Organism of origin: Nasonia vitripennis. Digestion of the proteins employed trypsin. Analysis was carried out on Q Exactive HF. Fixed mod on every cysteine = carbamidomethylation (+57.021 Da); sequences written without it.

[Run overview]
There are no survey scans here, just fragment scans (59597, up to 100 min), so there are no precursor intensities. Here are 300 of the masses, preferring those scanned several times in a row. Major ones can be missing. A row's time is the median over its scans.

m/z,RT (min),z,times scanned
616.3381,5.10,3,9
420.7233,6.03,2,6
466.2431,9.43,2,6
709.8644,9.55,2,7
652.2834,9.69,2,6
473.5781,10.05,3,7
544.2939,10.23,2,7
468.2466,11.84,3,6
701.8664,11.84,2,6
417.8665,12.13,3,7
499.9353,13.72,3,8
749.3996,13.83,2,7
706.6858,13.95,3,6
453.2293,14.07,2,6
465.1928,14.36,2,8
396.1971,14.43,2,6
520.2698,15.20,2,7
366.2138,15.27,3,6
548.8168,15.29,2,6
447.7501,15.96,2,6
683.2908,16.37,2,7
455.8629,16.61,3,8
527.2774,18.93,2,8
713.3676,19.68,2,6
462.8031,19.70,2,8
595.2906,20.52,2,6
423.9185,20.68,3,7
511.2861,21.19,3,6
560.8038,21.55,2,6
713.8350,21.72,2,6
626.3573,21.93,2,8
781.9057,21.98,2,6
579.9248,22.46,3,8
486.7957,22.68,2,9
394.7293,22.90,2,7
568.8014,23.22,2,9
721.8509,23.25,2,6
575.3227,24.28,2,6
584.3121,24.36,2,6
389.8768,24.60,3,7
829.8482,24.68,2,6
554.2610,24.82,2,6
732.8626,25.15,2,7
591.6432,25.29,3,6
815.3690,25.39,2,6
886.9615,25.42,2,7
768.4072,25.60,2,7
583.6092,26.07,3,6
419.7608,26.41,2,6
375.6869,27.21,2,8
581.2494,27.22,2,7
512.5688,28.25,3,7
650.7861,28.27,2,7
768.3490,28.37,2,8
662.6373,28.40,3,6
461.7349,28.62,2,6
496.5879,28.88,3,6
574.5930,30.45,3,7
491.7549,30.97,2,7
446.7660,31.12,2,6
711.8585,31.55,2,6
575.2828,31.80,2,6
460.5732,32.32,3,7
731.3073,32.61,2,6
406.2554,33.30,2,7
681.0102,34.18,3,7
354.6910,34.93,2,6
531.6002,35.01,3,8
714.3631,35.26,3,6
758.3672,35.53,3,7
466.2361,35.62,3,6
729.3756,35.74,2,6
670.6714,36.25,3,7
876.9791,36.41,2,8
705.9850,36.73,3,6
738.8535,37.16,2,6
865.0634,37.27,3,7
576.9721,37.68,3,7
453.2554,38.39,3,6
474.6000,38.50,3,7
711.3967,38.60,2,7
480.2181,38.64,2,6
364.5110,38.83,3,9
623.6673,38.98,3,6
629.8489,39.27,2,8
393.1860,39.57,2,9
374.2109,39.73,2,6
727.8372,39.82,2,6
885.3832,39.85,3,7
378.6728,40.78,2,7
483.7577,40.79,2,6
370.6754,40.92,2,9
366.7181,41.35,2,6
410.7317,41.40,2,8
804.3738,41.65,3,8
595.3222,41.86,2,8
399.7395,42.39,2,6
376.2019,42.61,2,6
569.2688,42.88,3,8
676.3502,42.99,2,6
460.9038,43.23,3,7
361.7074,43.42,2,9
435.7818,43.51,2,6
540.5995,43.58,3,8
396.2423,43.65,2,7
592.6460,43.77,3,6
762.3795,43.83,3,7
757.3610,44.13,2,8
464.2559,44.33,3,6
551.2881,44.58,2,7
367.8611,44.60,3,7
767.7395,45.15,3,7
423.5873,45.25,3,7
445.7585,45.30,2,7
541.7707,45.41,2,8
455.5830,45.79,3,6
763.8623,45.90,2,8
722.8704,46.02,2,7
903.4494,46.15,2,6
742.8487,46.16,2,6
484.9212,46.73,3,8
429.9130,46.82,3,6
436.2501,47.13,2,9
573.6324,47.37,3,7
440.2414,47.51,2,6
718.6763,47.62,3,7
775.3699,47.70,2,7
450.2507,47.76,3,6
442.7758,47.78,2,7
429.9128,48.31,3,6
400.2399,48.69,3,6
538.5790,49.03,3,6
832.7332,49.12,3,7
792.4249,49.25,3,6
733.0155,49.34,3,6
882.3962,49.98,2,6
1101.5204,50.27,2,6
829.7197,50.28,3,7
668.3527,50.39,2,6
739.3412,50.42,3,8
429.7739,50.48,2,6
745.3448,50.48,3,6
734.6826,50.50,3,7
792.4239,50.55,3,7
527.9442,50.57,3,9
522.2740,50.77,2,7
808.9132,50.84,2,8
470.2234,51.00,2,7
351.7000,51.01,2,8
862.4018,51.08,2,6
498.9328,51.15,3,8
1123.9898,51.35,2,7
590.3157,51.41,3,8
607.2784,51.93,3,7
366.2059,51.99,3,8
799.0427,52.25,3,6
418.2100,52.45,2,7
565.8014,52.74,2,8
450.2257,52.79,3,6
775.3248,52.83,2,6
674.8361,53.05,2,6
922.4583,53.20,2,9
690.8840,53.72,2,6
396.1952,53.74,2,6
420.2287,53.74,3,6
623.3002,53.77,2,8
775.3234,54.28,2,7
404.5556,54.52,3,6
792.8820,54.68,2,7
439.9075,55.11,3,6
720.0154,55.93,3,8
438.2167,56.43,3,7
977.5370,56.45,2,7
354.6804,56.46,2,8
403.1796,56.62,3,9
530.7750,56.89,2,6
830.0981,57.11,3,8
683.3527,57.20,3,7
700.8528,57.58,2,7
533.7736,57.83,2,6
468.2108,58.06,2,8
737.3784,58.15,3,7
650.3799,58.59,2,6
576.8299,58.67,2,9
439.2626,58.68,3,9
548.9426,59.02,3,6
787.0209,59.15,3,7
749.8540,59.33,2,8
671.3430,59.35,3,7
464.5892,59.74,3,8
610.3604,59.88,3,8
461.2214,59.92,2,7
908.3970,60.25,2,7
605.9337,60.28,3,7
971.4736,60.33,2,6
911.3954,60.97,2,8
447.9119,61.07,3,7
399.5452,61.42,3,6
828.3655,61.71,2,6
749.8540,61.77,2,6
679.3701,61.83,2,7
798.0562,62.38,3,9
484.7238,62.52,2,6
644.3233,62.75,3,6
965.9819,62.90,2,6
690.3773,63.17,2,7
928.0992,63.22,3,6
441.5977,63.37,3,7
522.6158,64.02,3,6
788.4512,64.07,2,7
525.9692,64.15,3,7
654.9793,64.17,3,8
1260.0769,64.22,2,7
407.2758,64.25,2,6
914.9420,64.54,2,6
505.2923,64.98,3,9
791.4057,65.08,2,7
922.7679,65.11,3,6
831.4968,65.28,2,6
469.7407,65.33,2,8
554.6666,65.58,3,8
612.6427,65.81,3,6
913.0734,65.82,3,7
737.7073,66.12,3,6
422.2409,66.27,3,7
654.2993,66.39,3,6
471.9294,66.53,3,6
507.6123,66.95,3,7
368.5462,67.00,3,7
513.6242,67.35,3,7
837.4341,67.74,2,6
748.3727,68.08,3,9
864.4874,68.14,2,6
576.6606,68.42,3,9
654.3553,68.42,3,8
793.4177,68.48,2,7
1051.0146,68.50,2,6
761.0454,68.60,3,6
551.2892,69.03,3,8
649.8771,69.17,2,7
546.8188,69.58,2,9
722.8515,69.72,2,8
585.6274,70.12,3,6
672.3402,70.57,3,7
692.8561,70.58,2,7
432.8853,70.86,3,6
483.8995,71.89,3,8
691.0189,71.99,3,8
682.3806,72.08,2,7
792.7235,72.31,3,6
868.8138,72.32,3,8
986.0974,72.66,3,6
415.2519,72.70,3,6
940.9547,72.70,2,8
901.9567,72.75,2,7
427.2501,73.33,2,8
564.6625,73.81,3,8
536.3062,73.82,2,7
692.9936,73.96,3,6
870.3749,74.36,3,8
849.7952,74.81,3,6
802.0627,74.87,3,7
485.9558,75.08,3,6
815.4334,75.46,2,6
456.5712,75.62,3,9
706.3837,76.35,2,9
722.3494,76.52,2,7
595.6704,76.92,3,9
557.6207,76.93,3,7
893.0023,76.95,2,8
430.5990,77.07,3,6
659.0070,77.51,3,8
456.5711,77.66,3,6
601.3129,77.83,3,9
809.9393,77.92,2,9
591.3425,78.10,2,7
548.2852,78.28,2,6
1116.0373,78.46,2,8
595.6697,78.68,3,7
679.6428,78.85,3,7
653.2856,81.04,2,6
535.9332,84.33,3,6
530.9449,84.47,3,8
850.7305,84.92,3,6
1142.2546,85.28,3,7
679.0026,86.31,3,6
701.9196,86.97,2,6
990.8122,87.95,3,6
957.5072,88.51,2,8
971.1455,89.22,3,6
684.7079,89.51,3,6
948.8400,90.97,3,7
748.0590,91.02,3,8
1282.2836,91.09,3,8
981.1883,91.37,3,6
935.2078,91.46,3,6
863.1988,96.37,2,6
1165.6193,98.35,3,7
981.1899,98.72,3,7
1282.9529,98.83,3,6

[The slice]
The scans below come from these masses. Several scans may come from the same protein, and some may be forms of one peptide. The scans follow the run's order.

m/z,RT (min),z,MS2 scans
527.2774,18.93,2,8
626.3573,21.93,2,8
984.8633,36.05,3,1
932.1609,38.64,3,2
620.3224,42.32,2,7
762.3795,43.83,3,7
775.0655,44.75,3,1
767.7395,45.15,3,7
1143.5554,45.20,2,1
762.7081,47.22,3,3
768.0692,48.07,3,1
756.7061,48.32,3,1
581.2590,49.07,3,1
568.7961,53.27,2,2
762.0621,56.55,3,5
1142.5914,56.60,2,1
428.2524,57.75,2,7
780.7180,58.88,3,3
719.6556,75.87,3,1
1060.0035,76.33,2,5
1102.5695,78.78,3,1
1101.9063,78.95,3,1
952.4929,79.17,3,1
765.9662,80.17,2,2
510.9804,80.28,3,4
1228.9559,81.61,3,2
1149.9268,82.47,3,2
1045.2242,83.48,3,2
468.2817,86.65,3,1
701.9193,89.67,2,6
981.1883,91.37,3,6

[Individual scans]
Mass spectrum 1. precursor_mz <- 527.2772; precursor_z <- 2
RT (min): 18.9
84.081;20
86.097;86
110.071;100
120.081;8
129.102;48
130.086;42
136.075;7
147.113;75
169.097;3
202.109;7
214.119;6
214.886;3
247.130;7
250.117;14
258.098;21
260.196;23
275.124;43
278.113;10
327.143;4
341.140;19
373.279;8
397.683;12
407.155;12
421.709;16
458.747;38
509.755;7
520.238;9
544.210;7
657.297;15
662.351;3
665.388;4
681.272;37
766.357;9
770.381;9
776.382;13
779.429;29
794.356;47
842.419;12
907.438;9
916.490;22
Proposed peptide: HHNYELIK
Match confidence: very high
Matched peaks:
147.11 y1
260.20 y2
373.28 y3
665.39 y5
779.43 y6
916.49 y7
458.75 y7++
275.12 b2
681.27 b5
341.14 b5++
794.36 b6
397.68 b6++
907.44 b7
129.10 y1-H2O
130.09 y1-NH3
247.13 a2
766.36 a6
250.12 int NY-CO
278.11 int NY
407.16 int NYE
520.24 int NYEL
544.21 int HNYE
84.08 immonium K-NH3
86.10 immonium L/I
110.07 immonium H
136.08 immonium Y

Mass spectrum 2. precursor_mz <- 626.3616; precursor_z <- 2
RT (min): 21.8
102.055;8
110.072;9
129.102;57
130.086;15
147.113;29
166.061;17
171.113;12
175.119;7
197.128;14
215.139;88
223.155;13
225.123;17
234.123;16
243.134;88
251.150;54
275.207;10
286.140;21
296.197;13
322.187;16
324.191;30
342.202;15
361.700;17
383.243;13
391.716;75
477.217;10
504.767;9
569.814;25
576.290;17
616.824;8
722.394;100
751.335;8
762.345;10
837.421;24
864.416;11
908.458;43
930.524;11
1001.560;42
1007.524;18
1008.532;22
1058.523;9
Proposed peptide: LHAADQDILKK
Match confidence: high
Matched peaks:
147.11 y1
275.21 y2
930.52 y8
1001.56 y9
569.81 y10++
251.15 b2
322.19 b3
751.34 b7
864.42 b8
129.10 y1-H2O
130.09 y1-NH3
223.16 a2
342.20 int DIL
110.07 immonium H

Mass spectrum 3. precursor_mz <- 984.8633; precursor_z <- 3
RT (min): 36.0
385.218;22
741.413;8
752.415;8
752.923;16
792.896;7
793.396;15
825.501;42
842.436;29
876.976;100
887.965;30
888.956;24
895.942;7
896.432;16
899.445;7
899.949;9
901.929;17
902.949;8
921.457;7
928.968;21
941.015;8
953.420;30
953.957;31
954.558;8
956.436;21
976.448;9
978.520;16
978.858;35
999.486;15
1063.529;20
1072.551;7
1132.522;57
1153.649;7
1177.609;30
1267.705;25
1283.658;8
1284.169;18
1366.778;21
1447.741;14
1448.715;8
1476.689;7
Proposed peptide: RLDHKQYEYTIHVNAEKPVQGAVVR at M+2
Match confidence: high
Matched peaks:
825.50 y8
1153.65 y11
1267.71 y12
1366.78 y13
752.42 y14++
941.02 y17++
1283.66 y22++
385.22 b3
1447.74 b11
792.90 b12++
842.44 b13++
899.45 b14++
999.49 b16++
1063.53 b17++
978.52 p-NH3+++
752.92 y14++ isotope
793.40 b12++ isotope
899.95 b14++ isotope
978.86 p-NH3+++ isotope
1284.17 y22++ isotope

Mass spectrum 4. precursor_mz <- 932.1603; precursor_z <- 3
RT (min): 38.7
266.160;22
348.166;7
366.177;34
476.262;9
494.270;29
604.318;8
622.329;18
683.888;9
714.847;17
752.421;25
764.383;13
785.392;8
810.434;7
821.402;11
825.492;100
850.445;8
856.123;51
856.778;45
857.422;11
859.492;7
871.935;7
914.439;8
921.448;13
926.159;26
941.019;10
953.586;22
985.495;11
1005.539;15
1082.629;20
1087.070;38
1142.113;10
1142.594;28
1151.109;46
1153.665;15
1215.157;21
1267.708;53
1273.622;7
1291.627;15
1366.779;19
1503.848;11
Proposed peptide: LDHKQYEYTIHVNAEKPVQGAVVR
Match confidence: very high
Matched peaks:
825.49 y8
953.59 y9
1082.63 y10
1153.67 y11
1267.71 y12
1366.78 y13
683.89 y13++
1503.85 y14
752.42 y14++
859.49 y16++
941.02 y17++
1005.54 y18++
1087.07 y19++
1151.11 y20++
1215.16 y21++
810.43 y21+++
856.12 y22+++
366.18 b3
494.27 b4
622.33 b5
785.39 b6
914.44 b7
1291.63 b10
714.85 b11++
764.38 b12++
821.40 b13++
921.45 b15++
985.50 b16++
1142.59 y20-NH3++
348.17 b3-H2O
476.26 b4-H2O
604.32 b5-H2O
1273.62 b10-H2O
926.16 p-H2O+++
266.16 int HK

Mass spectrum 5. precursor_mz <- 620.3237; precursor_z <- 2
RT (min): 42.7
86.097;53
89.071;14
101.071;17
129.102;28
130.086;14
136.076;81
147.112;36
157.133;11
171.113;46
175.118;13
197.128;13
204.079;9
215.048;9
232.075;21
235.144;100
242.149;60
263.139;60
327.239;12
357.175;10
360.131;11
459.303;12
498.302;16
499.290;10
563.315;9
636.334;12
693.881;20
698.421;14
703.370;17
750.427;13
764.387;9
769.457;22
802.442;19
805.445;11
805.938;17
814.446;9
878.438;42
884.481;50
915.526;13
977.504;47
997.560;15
Proposed peptide: VYVNQDQFVK
Match confidence: very high
Matched peaks:
147.11 y1
636.33 y5
764.39 y6
878.44 y7
977.50 y8
263.14 b2
129.10 y1-H2O
130.09 y1-NH3
235.14 a2
101.07 immonium Q
136.08 immonium Y
Another precursor seems to contribute: LGALDATVHTIK [z=2] - b2 171.11, b3 242.15, y4 498.30, y6 698.42, y7 769.46, y8 884.48, y9 997.56

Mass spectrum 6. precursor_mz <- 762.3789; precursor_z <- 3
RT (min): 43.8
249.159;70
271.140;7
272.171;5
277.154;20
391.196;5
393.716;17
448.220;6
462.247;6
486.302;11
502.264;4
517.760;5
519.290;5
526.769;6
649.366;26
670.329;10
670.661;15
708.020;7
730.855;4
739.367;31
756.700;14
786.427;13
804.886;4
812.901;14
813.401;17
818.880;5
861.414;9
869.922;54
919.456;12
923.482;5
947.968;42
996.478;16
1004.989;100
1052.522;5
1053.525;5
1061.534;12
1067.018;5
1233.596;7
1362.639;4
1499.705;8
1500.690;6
Proposed peptide: YLNGVNFPGRDEHHYITPR
Match confidence: very high
Matched peaks:
272.17 y2
486.30 y4
649.37 y5
786.43 y6
393.72 y6++
923.48 y7
462.25 y7++
1052.52 y8
526.77 y8++
739.37 y12++
812.90 y13++
869.92 y14++
919.46 y15++
947.97 y16++
1004.99 y17++
670.33 y17+++
1061.53 y18++
708.02 y18+++
277.15 b2
391.20 b3
448.22 b4
1233.60 b11
1362.64 b12
1499.71 b13
818.88 b14++
517.76 y8-H2O++
730.86 y12-NH3++
861.41 y14-NH3++
996.48 y17-NH3++
249.16 a2
756.70 p-NH3+++
271.14 int NGV
670.66 y17+++ isotope
813.40 y13++ isotope
1053.53 y8 isotope

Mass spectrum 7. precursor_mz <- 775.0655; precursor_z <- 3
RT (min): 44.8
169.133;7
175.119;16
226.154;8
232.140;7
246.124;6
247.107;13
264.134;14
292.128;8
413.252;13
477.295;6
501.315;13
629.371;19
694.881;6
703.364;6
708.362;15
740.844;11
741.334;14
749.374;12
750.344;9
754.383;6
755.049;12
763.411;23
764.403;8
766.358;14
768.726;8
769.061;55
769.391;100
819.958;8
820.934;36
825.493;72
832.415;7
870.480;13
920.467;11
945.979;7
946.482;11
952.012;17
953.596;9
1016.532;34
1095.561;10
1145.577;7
Proposed peptide: QYEYTIHVNAEKPVQGAVVR with a sodium ion in place of a proton (+21.982 Da) (unlocalised)
Match confidence: high
Matched peaks:
175.12 y1
501.32 y5
629.37 y6
825.49 y8
413.25 y8++
953.60 y9
477.30 y9++
694.88 y13++
763.41 y14++
819.96 y15++
870.48 y16++
952.01 y17++
1016.53 y18++
292.13 b2
740.84 b12-H2O++
741.33 b12-NH3++
264.13 a2
769.06 p-H2O+++
769.39 p-NH3+++
226.15 int KP

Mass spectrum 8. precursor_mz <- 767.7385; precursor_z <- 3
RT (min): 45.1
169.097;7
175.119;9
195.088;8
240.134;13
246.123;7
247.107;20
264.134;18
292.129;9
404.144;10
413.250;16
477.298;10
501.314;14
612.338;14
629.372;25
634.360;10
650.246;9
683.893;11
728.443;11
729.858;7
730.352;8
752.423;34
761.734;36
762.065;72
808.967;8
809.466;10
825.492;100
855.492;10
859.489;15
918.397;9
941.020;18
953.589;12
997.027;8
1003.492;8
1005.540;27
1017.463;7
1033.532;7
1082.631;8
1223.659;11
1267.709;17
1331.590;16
Relative to scan 7, the neutral mass is about 21.98 Da lighter. Recurring here: scan 7's b2, y1, y5, y6, y8, y8++, y9 and y9++. Shifted by that mass, divided by the ion's charge: scan 7's y13++ to 683.89, y14++ to 752.42, y15++ to 808.97, y16++ to 859.49, y17++ to 941.02.
Proposed peptide: QYEYTIHVNAEKPVQGAVVR
Match confidence: very high
Matched peaks:
175.12 y1
501.31 y5
629.37 y6
728.44 y7
825.49 y8
413.25 y8++
953.59 y9
477.30 y9++
1082.63 y10
1267.71 y12
634.36 y12++
683.89 y13++
752.42 y14++
808.97 y15++
859.49 y16++
941.02 y17++
1005.54 y18++
292.13 b2
997.03 y18-NH3++
404.14 b3-NH3
918.40 b7-NH3
1017.46 b8-NH3
1331.59 b11-NH3
729.86 b12-H2O++
730.35 b12-NH3++
264.13 a2
761.73 p-H2O+++
762.07 p-NH3+++
809.47 y15++ isotope

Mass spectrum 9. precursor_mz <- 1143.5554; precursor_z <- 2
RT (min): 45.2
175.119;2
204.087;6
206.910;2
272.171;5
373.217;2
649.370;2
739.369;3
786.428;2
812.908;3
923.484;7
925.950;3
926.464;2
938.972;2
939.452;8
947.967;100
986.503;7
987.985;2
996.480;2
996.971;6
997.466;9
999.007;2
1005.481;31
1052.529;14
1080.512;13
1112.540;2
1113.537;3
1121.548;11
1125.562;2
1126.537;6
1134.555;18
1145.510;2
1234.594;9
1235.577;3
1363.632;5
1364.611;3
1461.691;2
Against scan 6, this peptide measures about 0.98 Da heavier. Recurring here: scan 6's y2, y5, y6, y7, y8, y12++, y13++ and y16++. Shifted by that mass, divided by the ion's charge: that scan's b11 to 1234.59, b12 to 1363.63, y17++ to 1005.48.
Proposed peptide: YLN(+0.98)GVNFPGRDEHHYITPR
Match confidence: high
Matched peaks:
175.12 y1
272.17 y2
373.22 y3
649.37 y5
786.43 y6
923.48 y7
1052.53 y8
739.37 y12++
812.91 y13++
947.97 y16++
1005.48 y17++
1234.59 b11
1363.63 b12
938.97 y16-H2O++
939.45 y16-NH3++
996.48 y17-H2O++
996.97 y17-NH3++
1134.56 p-H2O++
997.47 y17-NH3++ isotope

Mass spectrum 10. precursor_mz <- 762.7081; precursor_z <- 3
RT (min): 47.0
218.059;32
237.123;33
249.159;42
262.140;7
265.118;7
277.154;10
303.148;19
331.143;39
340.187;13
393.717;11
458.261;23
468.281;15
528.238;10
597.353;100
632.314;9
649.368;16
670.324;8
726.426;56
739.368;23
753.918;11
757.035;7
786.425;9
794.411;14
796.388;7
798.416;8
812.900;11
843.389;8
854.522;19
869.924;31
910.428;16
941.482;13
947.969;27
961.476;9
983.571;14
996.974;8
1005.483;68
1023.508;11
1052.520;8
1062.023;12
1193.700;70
The same neutral mass as scan 9, at another charge, but 2 min later. Shared peaks include scan 9's y5, y6, y8, y12++, y13++, y16++ and y17++.
Proposed peptide: YLN(+0.98)GVNFPGRDEHHYITPR
Match confidence: very high
Matched peaks:
649.37 y5
786.43 y6
393.72 y6++
1052.52 y8
739.37 y12++
812.90 y13++
869.92 y14++
947.97 y16++
632.31 y16+++
1005.48 y17++
1062.02 y18++
277.15 b2
996.97 y17-NH3++
249.16 a2
757.04 p-NH3+++

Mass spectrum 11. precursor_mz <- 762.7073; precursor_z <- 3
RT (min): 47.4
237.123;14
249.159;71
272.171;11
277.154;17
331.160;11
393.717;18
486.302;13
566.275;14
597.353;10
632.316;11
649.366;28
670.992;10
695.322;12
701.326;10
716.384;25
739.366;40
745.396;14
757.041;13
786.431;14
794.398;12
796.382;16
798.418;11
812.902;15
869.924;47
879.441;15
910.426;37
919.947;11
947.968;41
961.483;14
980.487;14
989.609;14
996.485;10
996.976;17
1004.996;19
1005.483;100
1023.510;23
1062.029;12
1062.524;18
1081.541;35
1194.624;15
Same precursor as scan 10 and at about the same time. The peaks in common include scan 10's y6++, y12++, y13++, y14++, y16++, y16+++, y17++ and y18++.
Proposed peptide: YLN(+0.98)GVNFPGRDEHHYITPR
Match confidence: very high
Matched peaks:
272.17 y2
486.30 y4
649.37 y5
786.43 y6
393.72 y6++
739.37 y12++
812.90 y13++
869.92 y14++
947.97 y16++
632.32 y16+++
1005.48 y17++
1062.03 y18++
277.15 b2
996.49 y17-H2O++
996.98 y17-NH3++
249.16 a2
1062.52 y18++ isotope

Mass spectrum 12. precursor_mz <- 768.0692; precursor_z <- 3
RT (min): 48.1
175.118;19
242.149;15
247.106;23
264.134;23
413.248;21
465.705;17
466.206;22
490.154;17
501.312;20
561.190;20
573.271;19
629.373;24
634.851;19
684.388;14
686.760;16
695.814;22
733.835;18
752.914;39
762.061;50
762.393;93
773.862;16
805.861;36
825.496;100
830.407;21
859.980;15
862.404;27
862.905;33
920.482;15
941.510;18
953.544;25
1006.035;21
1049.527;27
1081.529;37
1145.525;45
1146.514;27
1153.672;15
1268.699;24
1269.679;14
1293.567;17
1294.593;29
Against scan 8, this peptide measures about 0.99 Da heavier. The peaks in common include that scan's y1, y5, y6, y8 and y8++. Shifted by that mass, divided by the ion's charge: that scan's y12 to 1268.70, y12++ to 634.85, y13++ to 684.39, y14++ to 752.91, y16++ to 859.98.
Proposed peptide: QYEYTIHVN(+0.98)AEKPVQGAVVR
Match confidence: very high
Matched peaks:
175.12 y1
501.31 y5
629.37 y6
825.50 y8
413.25 y8++
1153.67 y11
1268.70 y12
634.85 y12++
684.39 y13++
752.91 y14++
859.98 y16++
941.51 y17++
1006.04 y18++
264.13 a2
762.06 p-H2O+++
762.39 p-NH3+++

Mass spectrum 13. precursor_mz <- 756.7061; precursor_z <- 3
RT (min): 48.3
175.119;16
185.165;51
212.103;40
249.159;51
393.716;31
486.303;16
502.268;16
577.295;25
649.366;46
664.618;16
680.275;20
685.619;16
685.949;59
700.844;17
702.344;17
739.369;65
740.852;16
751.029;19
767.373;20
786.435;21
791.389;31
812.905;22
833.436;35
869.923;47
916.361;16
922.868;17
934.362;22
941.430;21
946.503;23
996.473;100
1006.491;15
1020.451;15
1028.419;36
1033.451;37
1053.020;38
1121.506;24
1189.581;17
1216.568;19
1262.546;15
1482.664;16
Relative to scan 6, the neutral mass is about 17.02 Da lighter. Recurring here: scan 6's y4, y5, y6++, y12++, y13++ and y14++. Shifted by that mass, divided by the ion's charge: scan 6's b11 to 1216.57, b13 to 1482.66, y17++ to 996.47, y18++ to 1053.02, y18+++ to 702.34.
Proposed peptide: YLN(-17.03)GVNFPGRDEHHYITPR
Match confidence: moderate
Matched peaks:
175.12 y1
486.30 y4
649.37 y5
393.72 y6++
739.37 y12++
812.91 y13++
869.92 y14++
996.47 y17++
1053.02 y18++
702.34 y18+++
1216.57 b11
1482.66 b13
249.16 a2
751.03 p-NH3+++

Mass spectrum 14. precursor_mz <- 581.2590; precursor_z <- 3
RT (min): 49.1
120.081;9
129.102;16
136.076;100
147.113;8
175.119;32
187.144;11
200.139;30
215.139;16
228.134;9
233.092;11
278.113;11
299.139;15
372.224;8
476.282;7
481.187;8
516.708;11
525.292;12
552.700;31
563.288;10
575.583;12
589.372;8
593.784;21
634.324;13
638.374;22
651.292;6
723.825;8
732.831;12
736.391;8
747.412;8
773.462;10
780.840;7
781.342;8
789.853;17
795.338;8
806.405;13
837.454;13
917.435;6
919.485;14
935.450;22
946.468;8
Proposed peptide: YNYDGQPIDINVHR with a calcium ion in place of two protons (+37.947 Da); the site is not settled
Match confidence: low
Matched peaks:
175.12 y1
525.29 y4
638.37 y5
732.83 y12++
789.85 y13++
278.11 b2
723.83 y12-H2O++
780.84 y13-H2O++
781.34 y13-NH3++
575.58 p-NH3+++
200.14 int IN-CO
228.13 int IN
136.08 immonium Y

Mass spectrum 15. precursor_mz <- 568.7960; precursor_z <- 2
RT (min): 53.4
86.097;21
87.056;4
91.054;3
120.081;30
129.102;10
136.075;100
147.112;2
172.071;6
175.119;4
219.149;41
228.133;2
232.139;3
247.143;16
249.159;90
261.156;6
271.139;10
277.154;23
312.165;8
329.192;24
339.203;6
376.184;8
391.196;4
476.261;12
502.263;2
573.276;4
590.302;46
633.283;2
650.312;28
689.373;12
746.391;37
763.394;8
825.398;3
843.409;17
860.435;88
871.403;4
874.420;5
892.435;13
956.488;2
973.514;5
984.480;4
Proposed peptide: YLNGVNFPGR
Match confidence: very high
Matched peaks:
175.12 y1
232.14 y2
329.19 y3
476.26 y4
590.30 y5
689.37 y6
746.39 y7
860.44 y8
973.51 y9
277.15 b2
391.20 b3
312.17 y3-NH3
573.28 y5-NH3
843.41 y8-NH3
956.49 y9-NH3
249.16 a2
172.07 int NG
228.13 int LN
271.14 int NGV
86.10 immonium L/I
87.06 immonium N
120.08 immonium F
136.08 immonium Y
Another precursor seems to contribute: FVELPYENK [z=2] - y1 147.11, b2 247.14, y2 261.16, b3 376.18, y5 650.31, y6 763.39, y7 892.44

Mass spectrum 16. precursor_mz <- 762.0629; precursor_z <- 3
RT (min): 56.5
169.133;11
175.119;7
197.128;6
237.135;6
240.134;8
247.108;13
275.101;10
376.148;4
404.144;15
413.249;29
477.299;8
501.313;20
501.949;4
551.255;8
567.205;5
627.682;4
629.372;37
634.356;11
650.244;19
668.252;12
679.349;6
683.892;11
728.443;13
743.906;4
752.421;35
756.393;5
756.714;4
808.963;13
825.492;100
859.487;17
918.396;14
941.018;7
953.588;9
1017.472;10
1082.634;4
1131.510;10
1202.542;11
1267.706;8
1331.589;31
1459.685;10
Compared with scan 8, the neutral mass is about 17.03 Da lighter. Shared peaks include scan 8's y10, y12, y12++, y13++, y14++, y15++, y16++ and y17++. Moved by the same mass: that scan's b2 to 275.10.
Proposed peptide: (-17.03)-QYEYTIHVNAEKPVQGAVVR
Match confidence: very high
Matched peaks:
175.12 y1
501.31 y5
629.37 y6
728.44 y7
825.49 y8
413.25 y8++
953.59 y9
477.30 y9++
1082.63 y10
1267.71 y12
634.36 y12++
683.89 y13++
752.42 y14++
808.96 y15++
859.49 y16++
941.02 y17++
627.68 y17+++
275.10 b2
404.14 b3
567.21 b4
668.25 b5
918.40 b7
1017.47 b8
1131.51 b9
1202.54 b10
1331.59 b11
1459.69 b12
743.91 y14-NH3++
650.24 b5-H2O
247.11 a2
376.15 a3
169.13 int PV-CO
197.13 int PV
237.14 int HV

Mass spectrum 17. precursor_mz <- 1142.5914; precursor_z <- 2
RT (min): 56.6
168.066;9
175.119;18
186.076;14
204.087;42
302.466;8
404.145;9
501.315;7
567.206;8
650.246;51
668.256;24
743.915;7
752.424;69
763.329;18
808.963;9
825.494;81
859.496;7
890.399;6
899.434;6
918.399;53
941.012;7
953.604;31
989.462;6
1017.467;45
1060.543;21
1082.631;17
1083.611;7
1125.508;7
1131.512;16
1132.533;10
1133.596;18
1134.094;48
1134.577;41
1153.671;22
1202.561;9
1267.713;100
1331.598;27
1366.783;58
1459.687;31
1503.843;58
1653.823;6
The same neutral mass as scan 16, at another charge and at about the same time. Shared peaks include that scan's y1, y5, y8, y10, y12, y14++, y15++ and y16++.
Proposed peptide: (-17.03)-QYEYTIHVNAEKPVQGAVVR
Match confidence: very high
Matched peaks:
175.12 y1
501.32 y5
825.49 y8
1082.63 y10
1153.67 y11
1267.71 y12
1366.78 y13
1503.84 y14
752.42 y14++
808.96 y15++
859.50 y16++
404.15 b3
567.21 b4
668.26 b5
918.40 b7
1017.47 b8
1131.51 b9
1331.60 b11
1459.69 b12
743.92 y14-NH3++
650.25 b5-H2O
763.33 b6-H2O
890.40 a7
1133.60 p-H2O++
1134.09 p-H2O++ isotope

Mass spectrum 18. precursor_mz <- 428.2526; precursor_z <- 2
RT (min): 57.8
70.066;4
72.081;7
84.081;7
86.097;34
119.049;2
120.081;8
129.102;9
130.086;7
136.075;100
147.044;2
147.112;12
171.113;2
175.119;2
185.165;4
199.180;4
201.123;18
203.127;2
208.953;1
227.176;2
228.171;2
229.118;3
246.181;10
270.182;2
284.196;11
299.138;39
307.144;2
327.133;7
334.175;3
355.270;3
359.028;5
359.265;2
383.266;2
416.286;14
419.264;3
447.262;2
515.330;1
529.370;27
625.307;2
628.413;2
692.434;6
Proposed peptide: YYLGLVK
Match confidence: very high
Matched peaks:
147.11 y1
246.18 y2
359.27 y3
416.29 y4
529.37 y5
692.43 y6
327.13 b2
129.10 y1-H2O
130.09 y1-NH3
228.17 y2-H2O
299.14 a2
171.11 int LG
270.18 int GLV
284.20 int LGL
334.18 int YLG
383.27 int LGLV
447.26 int YLGL
72.08 immonium V
84.08 immonium K-NH3
86.10 immonium L/I
136.08 immonium Y

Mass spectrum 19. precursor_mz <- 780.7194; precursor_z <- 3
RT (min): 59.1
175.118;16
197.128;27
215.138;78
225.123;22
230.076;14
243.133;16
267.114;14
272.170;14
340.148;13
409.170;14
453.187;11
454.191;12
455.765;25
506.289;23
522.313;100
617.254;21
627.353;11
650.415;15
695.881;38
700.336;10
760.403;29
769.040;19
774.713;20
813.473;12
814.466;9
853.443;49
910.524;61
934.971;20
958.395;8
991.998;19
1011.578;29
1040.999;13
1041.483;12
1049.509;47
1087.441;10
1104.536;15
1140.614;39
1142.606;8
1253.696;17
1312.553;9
Proposed peptide: ELDNYWEHIETPYKPHLR
Match confidence: very high
Matched peaks:
175.12 y1
522.31 y4
650.42 y5
813.47 y6
910.52 y7
455.77 y7++
1011.58 y8
506.29 y8++
1140.61 y9
1253.70 y10
627.35 y10++
695.88 y11++
760.40 y12++
853.44 y13++
934.97 y14++
992.00 y15++
1049.51 y16++
243.13 b2
1087.44 b8
1041.00 y16-NH3++
225.12 b2-H2O
340.15 b3-H2O
454.19 b4-H2O
617.25 b5-H2O
1312.55 b10-NH3
215.14 a2
774.71 p-H2O+++
230.08 int DN
453.19 int WEH

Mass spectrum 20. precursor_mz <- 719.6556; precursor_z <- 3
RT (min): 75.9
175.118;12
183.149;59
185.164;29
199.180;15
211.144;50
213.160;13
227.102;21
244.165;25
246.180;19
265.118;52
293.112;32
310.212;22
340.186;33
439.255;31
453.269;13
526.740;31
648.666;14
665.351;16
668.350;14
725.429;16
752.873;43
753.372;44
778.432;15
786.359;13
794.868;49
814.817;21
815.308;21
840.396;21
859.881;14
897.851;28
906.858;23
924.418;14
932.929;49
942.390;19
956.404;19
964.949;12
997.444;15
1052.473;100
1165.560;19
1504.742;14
Proposed peptide: no peptide assigned

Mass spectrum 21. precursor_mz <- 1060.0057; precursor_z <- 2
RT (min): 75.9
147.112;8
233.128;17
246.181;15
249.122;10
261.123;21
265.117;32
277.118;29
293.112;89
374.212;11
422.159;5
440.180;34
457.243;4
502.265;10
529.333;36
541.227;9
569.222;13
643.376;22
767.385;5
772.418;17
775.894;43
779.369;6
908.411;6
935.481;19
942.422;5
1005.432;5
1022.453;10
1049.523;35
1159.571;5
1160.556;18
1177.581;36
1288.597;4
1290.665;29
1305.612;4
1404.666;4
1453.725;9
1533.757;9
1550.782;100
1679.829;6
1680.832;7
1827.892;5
Proposed peptide: YEFEPYLQNYENPSVVK
Match confidence: very high
Matched peaks:
147.11 y1
246.18 y2
529.33 y5
643.38 y6
772.42 y7
935.48 y8
1049.52 y9
1177.58 y10
1290.67 y11
1453.73 y12
1550.78 y13
775.89 y13++
1679.83 y14
293.11 b2
440.18 b3
569.22 b4
942.42 b7
1159.57 y10-H2O
1160.56 y10-NH3
1533.76 y13-NH3
767.39 y13-NH3++
265.12 a2
541.23 a4
233.13 int PY-CO
249.12 int EF-CO
261.12 int PY
277.12 int EF
502.27 int PYLQ
779.37 int PYLQNY
1680.83 y14 isotope

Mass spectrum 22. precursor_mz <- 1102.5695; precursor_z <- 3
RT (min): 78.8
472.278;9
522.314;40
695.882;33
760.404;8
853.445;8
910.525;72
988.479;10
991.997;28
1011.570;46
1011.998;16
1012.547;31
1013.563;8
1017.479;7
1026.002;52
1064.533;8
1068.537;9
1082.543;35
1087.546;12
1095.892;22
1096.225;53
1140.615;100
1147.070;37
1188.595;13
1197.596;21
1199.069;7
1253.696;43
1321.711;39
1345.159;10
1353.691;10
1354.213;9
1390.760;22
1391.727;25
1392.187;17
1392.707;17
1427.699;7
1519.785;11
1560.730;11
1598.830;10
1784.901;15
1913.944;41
Proposed peptide: LGQGLEPIRELDNYWEHIETPYKPHLR at M+2
Match confidence: high
Matched peaks:
522.31 y4
910.53 y7
1011.57 y8
1140.62 y9
1253.70 y10
1390.76 y11
695.88 y11++
760.40 y12++
853.45 y13++
992.00 y15++
1353.69 y21++
1321.71 b12
1598.83 b14
1784.90 b15
1913.94 b16
1026.00 b17++
1082.54 b18++
1147.07 b19++
1197.60 b20++
1095.89 p-H2O+++
1096.23 p-NH3+++

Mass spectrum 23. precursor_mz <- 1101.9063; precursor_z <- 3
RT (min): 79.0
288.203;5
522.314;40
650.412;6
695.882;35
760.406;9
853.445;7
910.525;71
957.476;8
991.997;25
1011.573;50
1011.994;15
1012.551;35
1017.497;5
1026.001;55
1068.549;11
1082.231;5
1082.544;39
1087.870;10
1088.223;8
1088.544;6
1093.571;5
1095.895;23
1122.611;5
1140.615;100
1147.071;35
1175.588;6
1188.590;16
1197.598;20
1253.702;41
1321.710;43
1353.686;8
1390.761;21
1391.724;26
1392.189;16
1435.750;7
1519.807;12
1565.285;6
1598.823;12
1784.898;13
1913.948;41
Against scan 19, this peptide measures about 963.56 Da heavier. Shared peaks include that scan's y7, y8, y9, y10, y11++, y12++, y13++ and y15++.
Proposed peptide: LGQGLEPIRELDNYWEHIETPYKPHLR
Match confidence: very high
Matched peaks:
288.20 y2
522.31 y4
650.41 y5
910.53 y7
1011.57 y8
1140.62 y9
1253.70 y10
1390.76 y11
695.88 y11++
1519.81 y12
760.41 y12++
853.45 y13++
992.00 y15++
1353.69 y21++
1321.71 b12
1435.75 b13
1598.82 b14
1784.90 b15
1913.95 b16
957.48 b16++
1026.00 b17++
1082.54 b18++
1147.07 b19++
1197.60 b20++
1565.29 b26++
1122.61 y9-H2O
1017.50 b17-NH3++
1188.59 b20-H2O++
1095.90 p-H2O+++

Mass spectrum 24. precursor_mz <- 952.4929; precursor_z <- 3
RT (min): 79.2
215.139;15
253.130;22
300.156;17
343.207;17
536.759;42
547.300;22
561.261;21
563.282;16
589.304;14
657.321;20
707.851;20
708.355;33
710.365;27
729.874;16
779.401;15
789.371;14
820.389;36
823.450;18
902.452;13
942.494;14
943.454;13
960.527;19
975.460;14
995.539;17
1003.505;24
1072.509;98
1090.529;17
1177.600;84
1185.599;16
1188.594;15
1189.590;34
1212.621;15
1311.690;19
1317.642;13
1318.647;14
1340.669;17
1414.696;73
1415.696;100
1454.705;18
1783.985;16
Proposed peptide: AFSSAVIQRPDTQGVILPPAYEVYPH
Match confidence: high
Matched peaks:
253.13 y2
975.46 y8
1072.51 y9
536.76 y9++
1185.60 y10
563.28 b6
960.53 b9
729.87 b14++
779.40 b15++
1783.99 b17
657.32 int PPAYEV

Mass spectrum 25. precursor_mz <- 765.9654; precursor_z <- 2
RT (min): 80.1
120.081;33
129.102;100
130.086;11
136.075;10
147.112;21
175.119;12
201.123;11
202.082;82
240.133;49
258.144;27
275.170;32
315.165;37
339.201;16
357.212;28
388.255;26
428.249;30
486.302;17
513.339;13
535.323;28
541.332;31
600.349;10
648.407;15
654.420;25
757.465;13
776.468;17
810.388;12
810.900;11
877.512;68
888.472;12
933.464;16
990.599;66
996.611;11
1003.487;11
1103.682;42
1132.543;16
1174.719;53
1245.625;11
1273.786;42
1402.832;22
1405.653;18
Proposed peptide: KEVALLTQIFLGAK
Match confidence: very high
Matched peaks:
147.11 y1
275.17 y3
388.26 y4
535.32 y5
648.41 y6
776.47 y7
877.51 y8
990.60 y9
1103.68 y10
1174.72 y11
1273.79 y12
1402.83 y13
258.14 b2
357.21 b3
428.25 b4
541.33 b5
654.42 b6
996.61 b9
129.10 y1-H2O
130.09 y1-NH3
201.12 y2-NH3
240.13 b2-H2O
339.20 b3-H2O
513.34 a5
120.08 immonium F
Another precursor seems to contribute: SNLLFVTICLEDCKNPTIR [z=3] - y1 175.12, b2 202.08, b3 315.17, y4 486.30, y5 600.35, y7 888.47, y9 1132.54, y10 1245.63, y11 1405.65

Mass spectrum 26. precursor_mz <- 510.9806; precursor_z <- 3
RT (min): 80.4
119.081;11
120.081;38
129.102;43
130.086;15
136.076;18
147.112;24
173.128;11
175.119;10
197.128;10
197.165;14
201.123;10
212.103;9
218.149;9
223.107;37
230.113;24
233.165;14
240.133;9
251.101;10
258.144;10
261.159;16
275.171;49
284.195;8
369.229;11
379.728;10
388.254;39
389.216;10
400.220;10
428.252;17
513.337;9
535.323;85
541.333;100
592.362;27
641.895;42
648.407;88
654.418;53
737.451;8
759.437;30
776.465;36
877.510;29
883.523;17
The same neutral mass as scan 25, at another charge and at about the same time. Shared peaks include that scan's b6, y1, y3, y4, y5, y6, y7 and y8.
Proposed peptide: KEVALLTQIFLGAK
Match confidence: very high
Matched peaks:
147.11 y1
218.15 y2
275.17 y3
388.25 y4
535.32 y5
648.41 y6
776.47 y7
877.51 y8
258.14 b2
428.25 b4
541.33 b5
654.42 b6
883.52 b8
129.10 y1-H2O
130.09 y1-NH3
201.12 y2-NH3
759.44 y7-NH3
240.13 b2-H2O
737.45 b7-H2O
369.23 b7-H2O++
513.34 a5
212.10 int TQ-H2O
230.11 int TQ
233.17 int IF-CO
261.16 int IF
284.20 int VAL
389.22 int QIF
120.08 immonium F

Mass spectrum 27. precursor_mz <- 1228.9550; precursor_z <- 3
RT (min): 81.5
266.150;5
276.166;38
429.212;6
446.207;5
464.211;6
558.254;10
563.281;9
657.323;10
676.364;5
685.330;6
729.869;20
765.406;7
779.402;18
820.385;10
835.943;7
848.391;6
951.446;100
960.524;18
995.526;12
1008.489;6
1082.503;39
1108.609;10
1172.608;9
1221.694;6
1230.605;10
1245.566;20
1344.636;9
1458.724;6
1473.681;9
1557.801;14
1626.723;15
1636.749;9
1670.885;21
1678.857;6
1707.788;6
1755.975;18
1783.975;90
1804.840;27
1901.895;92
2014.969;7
Compared with scan 24, this peptide measures about 829.39 Da heavier. Shared peaks include that scan's b6, b9, b14++, b15++ and b17. Moved by the same mass, divided by the ion's charge: that scan's y2 to 1082.50 (y8 here), y8 to 1804.84 (y14 here), y9 to 1901.90 (y15 here), y9++ to 951.45 (y15++ here), y10 to 2014.97 (y16 here).
Proposed peptide: AFSSAVIQRPDTQGVILPPAYEVYPHYFFDTR
Match confidence: very high
Matched peaks:
276.17 y2
685.33 y5
848.39 y6
1082.50 y8
1245.57 y9
1344.64 y10
1473.68 y11
1636.75 y12
1707.79 y13
1804.84 y14
1901.90 y15
951.45 y15++
2014.97 y16
464.21 b5
563.28 b6
676.36 b7
960.52 b9
1172.61 b11
1458.72 b14
729.87 b14++
1557.80 b15
779.40 b15++
1670.89 b16
835.94 b16++
1783.98 b17
446.21 b5-H2O
1755.98 a17
266.15 int PPA
429.21 int PPAY
558.25 int PPAYE
657.32 int PPAYEV

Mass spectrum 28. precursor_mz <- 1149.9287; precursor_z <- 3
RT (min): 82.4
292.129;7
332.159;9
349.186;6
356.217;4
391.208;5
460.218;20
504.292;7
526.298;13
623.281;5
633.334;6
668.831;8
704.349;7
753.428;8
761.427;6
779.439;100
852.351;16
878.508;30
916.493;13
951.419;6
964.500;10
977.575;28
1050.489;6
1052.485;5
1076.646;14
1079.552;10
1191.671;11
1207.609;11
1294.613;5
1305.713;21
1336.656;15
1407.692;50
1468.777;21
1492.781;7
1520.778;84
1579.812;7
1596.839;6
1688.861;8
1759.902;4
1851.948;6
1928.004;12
Proposed peptide: IIELFHYYQEALPAYQYNDVVVPGVHIEK
Match confidence: very high
Matched peaks:
526.30 y4
779.44 y7
878.51 y8
977.58 y9
1076.65 y10
1191.67 y11
1305.71 y12
1468.78 y13
1596.84 y14
1759.90 y15
1928.00 y17
964.50 y17++
356.22 b3
753.43 b6
916.49 b7
1079.55 b8
1207.61 b9
1336.66 b10
668.83 b10++
1407.69 b11
704.35 b11++
1520.78 b12
1688.86 b14
761.43 y7-H2O
1579.81 y14-NH3
1492.78 a12
292.13 int YQ
332.16 int PAY
391.21 int PGVH
460.22 int PAYQ
504.29 int PGVHI
623.28 int PAYQY
633.33 int PGVHIE

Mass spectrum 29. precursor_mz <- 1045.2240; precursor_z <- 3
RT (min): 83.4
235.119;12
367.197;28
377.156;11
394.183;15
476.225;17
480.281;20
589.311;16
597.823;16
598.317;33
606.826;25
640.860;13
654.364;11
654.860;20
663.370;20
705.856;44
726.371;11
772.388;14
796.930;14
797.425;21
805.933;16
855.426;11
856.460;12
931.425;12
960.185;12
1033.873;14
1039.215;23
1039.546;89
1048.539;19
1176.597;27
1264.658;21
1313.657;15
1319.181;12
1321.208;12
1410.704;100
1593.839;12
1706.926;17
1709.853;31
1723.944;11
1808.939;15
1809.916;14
Proposed peptide: QQHVIHLLENIVGELPHQYLYEIGYK
Match confidence: very high
Matched peaks:
367.20 y3
480.28 y4
772.39 y6
1048.54 y8
1176.60 y9
1313.66 y10
1410.70 y11
705.86 y11++
1709.85 y14
855.43 y14++
1808.94 y15
1264.66 y21++
1321.21 y22++
394.18 b3
606.83 b10++
663.37 b11++
805.93 b14++
1723.94 b15
377.16 b3-NH3
476.23 b4-NH3
589.31 b5-NH3
726.37 b6-NH3
597.82 b10-H2O++
598.32 b10-NH3++
654.36 b11-H2O++
654.86 b11-NH3++
1593.84 b14-NH3
796.93 b14-H2O++
797.43 b14-NH3++
1706.93 b15-NH3
1319.18 b22-NH3++
1039.22 p-H2O+++
1039.55 p-NH3+++
235.12 int PH

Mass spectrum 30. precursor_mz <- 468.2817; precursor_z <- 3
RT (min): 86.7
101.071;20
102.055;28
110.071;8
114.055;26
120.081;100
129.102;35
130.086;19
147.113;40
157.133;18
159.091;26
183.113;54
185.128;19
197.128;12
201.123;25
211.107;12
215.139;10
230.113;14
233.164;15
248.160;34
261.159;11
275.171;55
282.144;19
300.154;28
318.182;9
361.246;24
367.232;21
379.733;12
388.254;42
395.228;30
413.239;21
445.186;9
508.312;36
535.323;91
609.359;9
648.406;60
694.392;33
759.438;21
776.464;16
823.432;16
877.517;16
Relative to scan 25, this peptide measures about 128.09 Da lighter. Recurring here: that scan's y1, y3, y4, y5, y6, y7 and y8. Moved by the same mass: scan 25's b4 to 300.15 (b3 here), b5 to 413.24 (b4 here).
Proposed peptide: EVALLTQIFLGAK
Match confidence: very high
Matched peaks:
147.11 y1
275.17 y3
388.25 y4
535.32 y5
648.41 y6
776.46 y7
877.52 y8
300.15 b3
413.24 b4
129.10 y1-H2O
130.09 y1-NH3
759.44 y7-NH3
211.11 b2-H2O
282.14 b3-H2O
395.23 b4-H2O
508.31 b5-H2O
609.36 b6-H2O
102.06 a1
201.12 a2
157.13 int AL-CO
185.13 int AL
197.13 int LT-H2O
215.14 int LT
230.11 int TQ
233.16 int IF-CO
261.16 int IF
318.18 int FLG
101.07 immonium Q
120.08 immonium F

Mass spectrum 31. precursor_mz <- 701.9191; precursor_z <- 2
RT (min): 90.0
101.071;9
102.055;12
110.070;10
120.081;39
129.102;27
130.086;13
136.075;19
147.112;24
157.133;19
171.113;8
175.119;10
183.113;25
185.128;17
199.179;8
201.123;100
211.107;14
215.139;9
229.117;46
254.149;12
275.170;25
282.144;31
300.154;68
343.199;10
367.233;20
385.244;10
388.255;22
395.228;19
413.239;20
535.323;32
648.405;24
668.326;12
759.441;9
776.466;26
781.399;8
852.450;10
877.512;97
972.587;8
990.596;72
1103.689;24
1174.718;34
The same neutral mass as scan 30, in a different charge state, but 3 min later. Recurring here: that scan's b4, y1, y3, y4, y5, y6, y7 and y8.
Proposed peptide: EVALLTQIFLGAK
Match confidence: very high
Matched peaks:
147.11 y1
275.17 y3
388.26 y4
535.32 y5
648.41 y6
776.47 y7
877.51 y8
990.60 y9
1103.69 y10
1174.72 y11
229.12 b2
300.15 b3
413.24 b4
129.10 y1-H2O
130.09 y1-NH3
759.44 y7-NH3
972.59 y9-H2O
211.11 b2-H2O
282.14 b3-H2O
395.23 b4-H2O
102.06 a1
201.12 a2
385.24 a4
157.13 int AL-CO
171.11 int VA
185.13 int AL
215.14 int LT
343.20 int LTQ
101.07 immonium Q
120.08 immonium F

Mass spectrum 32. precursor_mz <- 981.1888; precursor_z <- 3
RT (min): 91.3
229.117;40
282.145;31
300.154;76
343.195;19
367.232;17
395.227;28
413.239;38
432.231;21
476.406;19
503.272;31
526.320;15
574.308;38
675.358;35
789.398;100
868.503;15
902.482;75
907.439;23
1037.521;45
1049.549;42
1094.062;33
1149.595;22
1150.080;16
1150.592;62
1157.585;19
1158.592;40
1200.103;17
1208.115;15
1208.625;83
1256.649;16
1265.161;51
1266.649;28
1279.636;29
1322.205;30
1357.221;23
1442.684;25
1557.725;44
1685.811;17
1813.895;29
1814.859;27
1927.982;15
Compared with scan 31, this peptide measures about 1538.72 Da heavier. Recurring here: scan 31's b2, b3 and b4. Shifted by that mass: that scan's y1 to 1685.81 (y14 here), y3 to 1813.90 (y16 here).
Proposed peptide: EVALLTQIFLGAKDYETFLNTAAWAR
Match confidence: very high
Matched peaks:
432.23 y3
503.27 y4
574.31 y5
675.36 y6
789.40 y7
902.48 y8
1049.55 y9
1150.59 y10
1279.64 y11
1442.68 y12
1557.73 y13
1685.81 y14
1813.90 y16
907.44 y16++
1037.52 y18++
1094.06 y19++
1208.63 y21++
1265.16 y22++
1357.22 y24++
229.12 b2
300.15 b3
413.24 b4
526.32 b5
868.50 b8
1149.60 y20-NH3++
1200.10 y21-NH3++
1256.65 y22-NH3++
282.15 b3-H2O
395.23 b4-H2O
343.20 int LTQ

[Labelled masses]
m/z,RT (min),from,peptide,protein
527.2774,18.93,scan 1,HHNYELIK,Uncharacterized protein (A0A7M7PXX6)
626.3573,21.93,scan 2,LHAADQDILKK,Uncharacterized protein (A0A7M7PXX6)
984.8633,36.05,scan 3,RLDHKQYEYTIHVNAEKPVQGAVVR at M+2,Uncharacterized protein (A0A7M7PXX6)
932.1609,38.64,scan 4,LDHKQYEYTIHVNAEKPVQGAVVR,Uncharacterized protein (A0A7M7PXX6)
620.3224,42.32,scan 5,VYVNQDQFVK,Uncharacterized protein (A0A7M7PXX6)
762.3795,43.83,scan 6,YLNGVNFPGRDEHHYITPR,Uncharacterized protein (A0A7M7PXX6)
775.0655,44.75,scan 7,QYEYTIHVNAEKPVQGAVVR + a sodium ion in place of a proton (+21.982 Da) (site open),Uncharacterized protein (A0A7M7PXX6)
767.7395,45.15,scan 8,QYEYTIHVNAEKPVQGAVVR,Uncharacterized protein (A0A7M7PXX6)
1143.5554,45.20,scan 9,YLN(+0.98)GVNFPGRDEHHYITPR,Uncharacterized protein (A0A7M7PXX6)
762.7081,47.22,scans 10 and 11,YLN(+0.98)GVNFPGRDEHHYITPR,Uncharacterized protein (A0A7M7PXX6)
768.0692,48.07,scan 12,QYEYTIHVN(+0.98)AEKPVQGAVVR,Uncharacterized protein (A0A7M7PXX6)
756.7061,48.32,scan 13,YLN(-17.03)GVNFPGRDEHHYITPR (uncertain),"Uncharacterized protein (A0A7M7PXX6), if the peptide is right"
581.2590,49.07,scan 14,YNYDGQPIDINVHR with a calcium ion in place of two protons (+37.947 Da); the site is not settled (only a guess),"Uncharacterized protein (A0A7M7PXX6), if the peptide is right"
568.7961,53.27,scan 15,YLNGVNFPGR,Uncharacterized protein (A0A7M7PXX6)
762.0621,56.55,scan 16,(-17.03)-QYEYTIHVNAEKPVQGAVVR,Uncharacterized protein (A0A7M7PXX6)
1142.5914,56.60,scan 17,(-17.03)-QYEYTIHVNAEKPVQGAVVR,Uncharacterized protein (A0A7M7PXX6)
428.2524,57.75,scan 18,YYLGLVK,Uncharacterized protein (A0A7M7PXX6)
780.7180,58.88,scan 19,ELDNYWEHIETPYKPHLR,Uncharacterized protein (A0A7M7PXX6)
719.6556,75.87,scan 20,no label,-
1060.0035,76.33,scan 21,YEFEPYLQNYENPSVVK,Uncharacterized protein (A0A7M7PXX6)
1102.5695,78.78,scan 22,LGQGLEPIRELDNYWEHIETPYKPHLR at M+2,Uncharacterized protein (A0A7M7PXX6)
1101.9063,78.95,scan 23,LGQGLEPIRELDNYWEHIETPYKPHLR,Uncharacterized protein (A0A7M7PXX6)
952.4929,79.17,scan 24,AFSSAVIQRPDTQGVILPPAYEVYPH,Uncharacterized protein (A0A7M7PXX6)
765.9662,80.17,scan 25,KEVALLTQIFLGAK,Uncharacterized protein (A0A7M7PXX6)
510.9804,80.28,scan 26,KEVALLTQIFLGAK,Uncharacterized protein (A0A7M7PXX6)
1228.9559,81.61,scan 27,AFSSAVIQRPDTQGVILPPAYEVYPHYFFDTR,Uncharacterized protein (A0A7M7PXX6)
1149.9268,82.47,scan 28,IIELFHYYQEALPAYQYNDVVVPGVHIEK,Uncharacterized protein (A0A7M7PXX6)
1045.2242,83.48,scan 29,QQHVIHLLENIVGELPHQYLYEIGYK,Uncharacterized protein (A0A7M7PXX6)
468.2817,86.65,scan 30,EVALLTQIFLGAK,Uncharacterized protein (A0A7M7PXX6)
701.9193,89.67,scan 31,EVALLTQIFLGAK,Uncharacterized protein (A0A7M7PXX6)
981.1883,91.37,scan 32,EVALLTQIFLGAKDYETFLNTAAWAR,Uncharacterized protein (A0A7M7PXX6)

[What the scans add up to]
- Scans 1, 2, 3, 4, 5, 6, 7, 8, 9, 10, 11, 12, 15, 16, 17, 18, 19, 21, 22, 23, 24, 25, 26, 27, 28, 29, 30, 31 and 32: 19 peptides of Uncharacterized protein (A0A7M7PXX6). These scans cover residues 23-83, 103-171, 292-345, 445-473 and 518-542 of its 937 residues. Scans 13 and 14 may belong here too.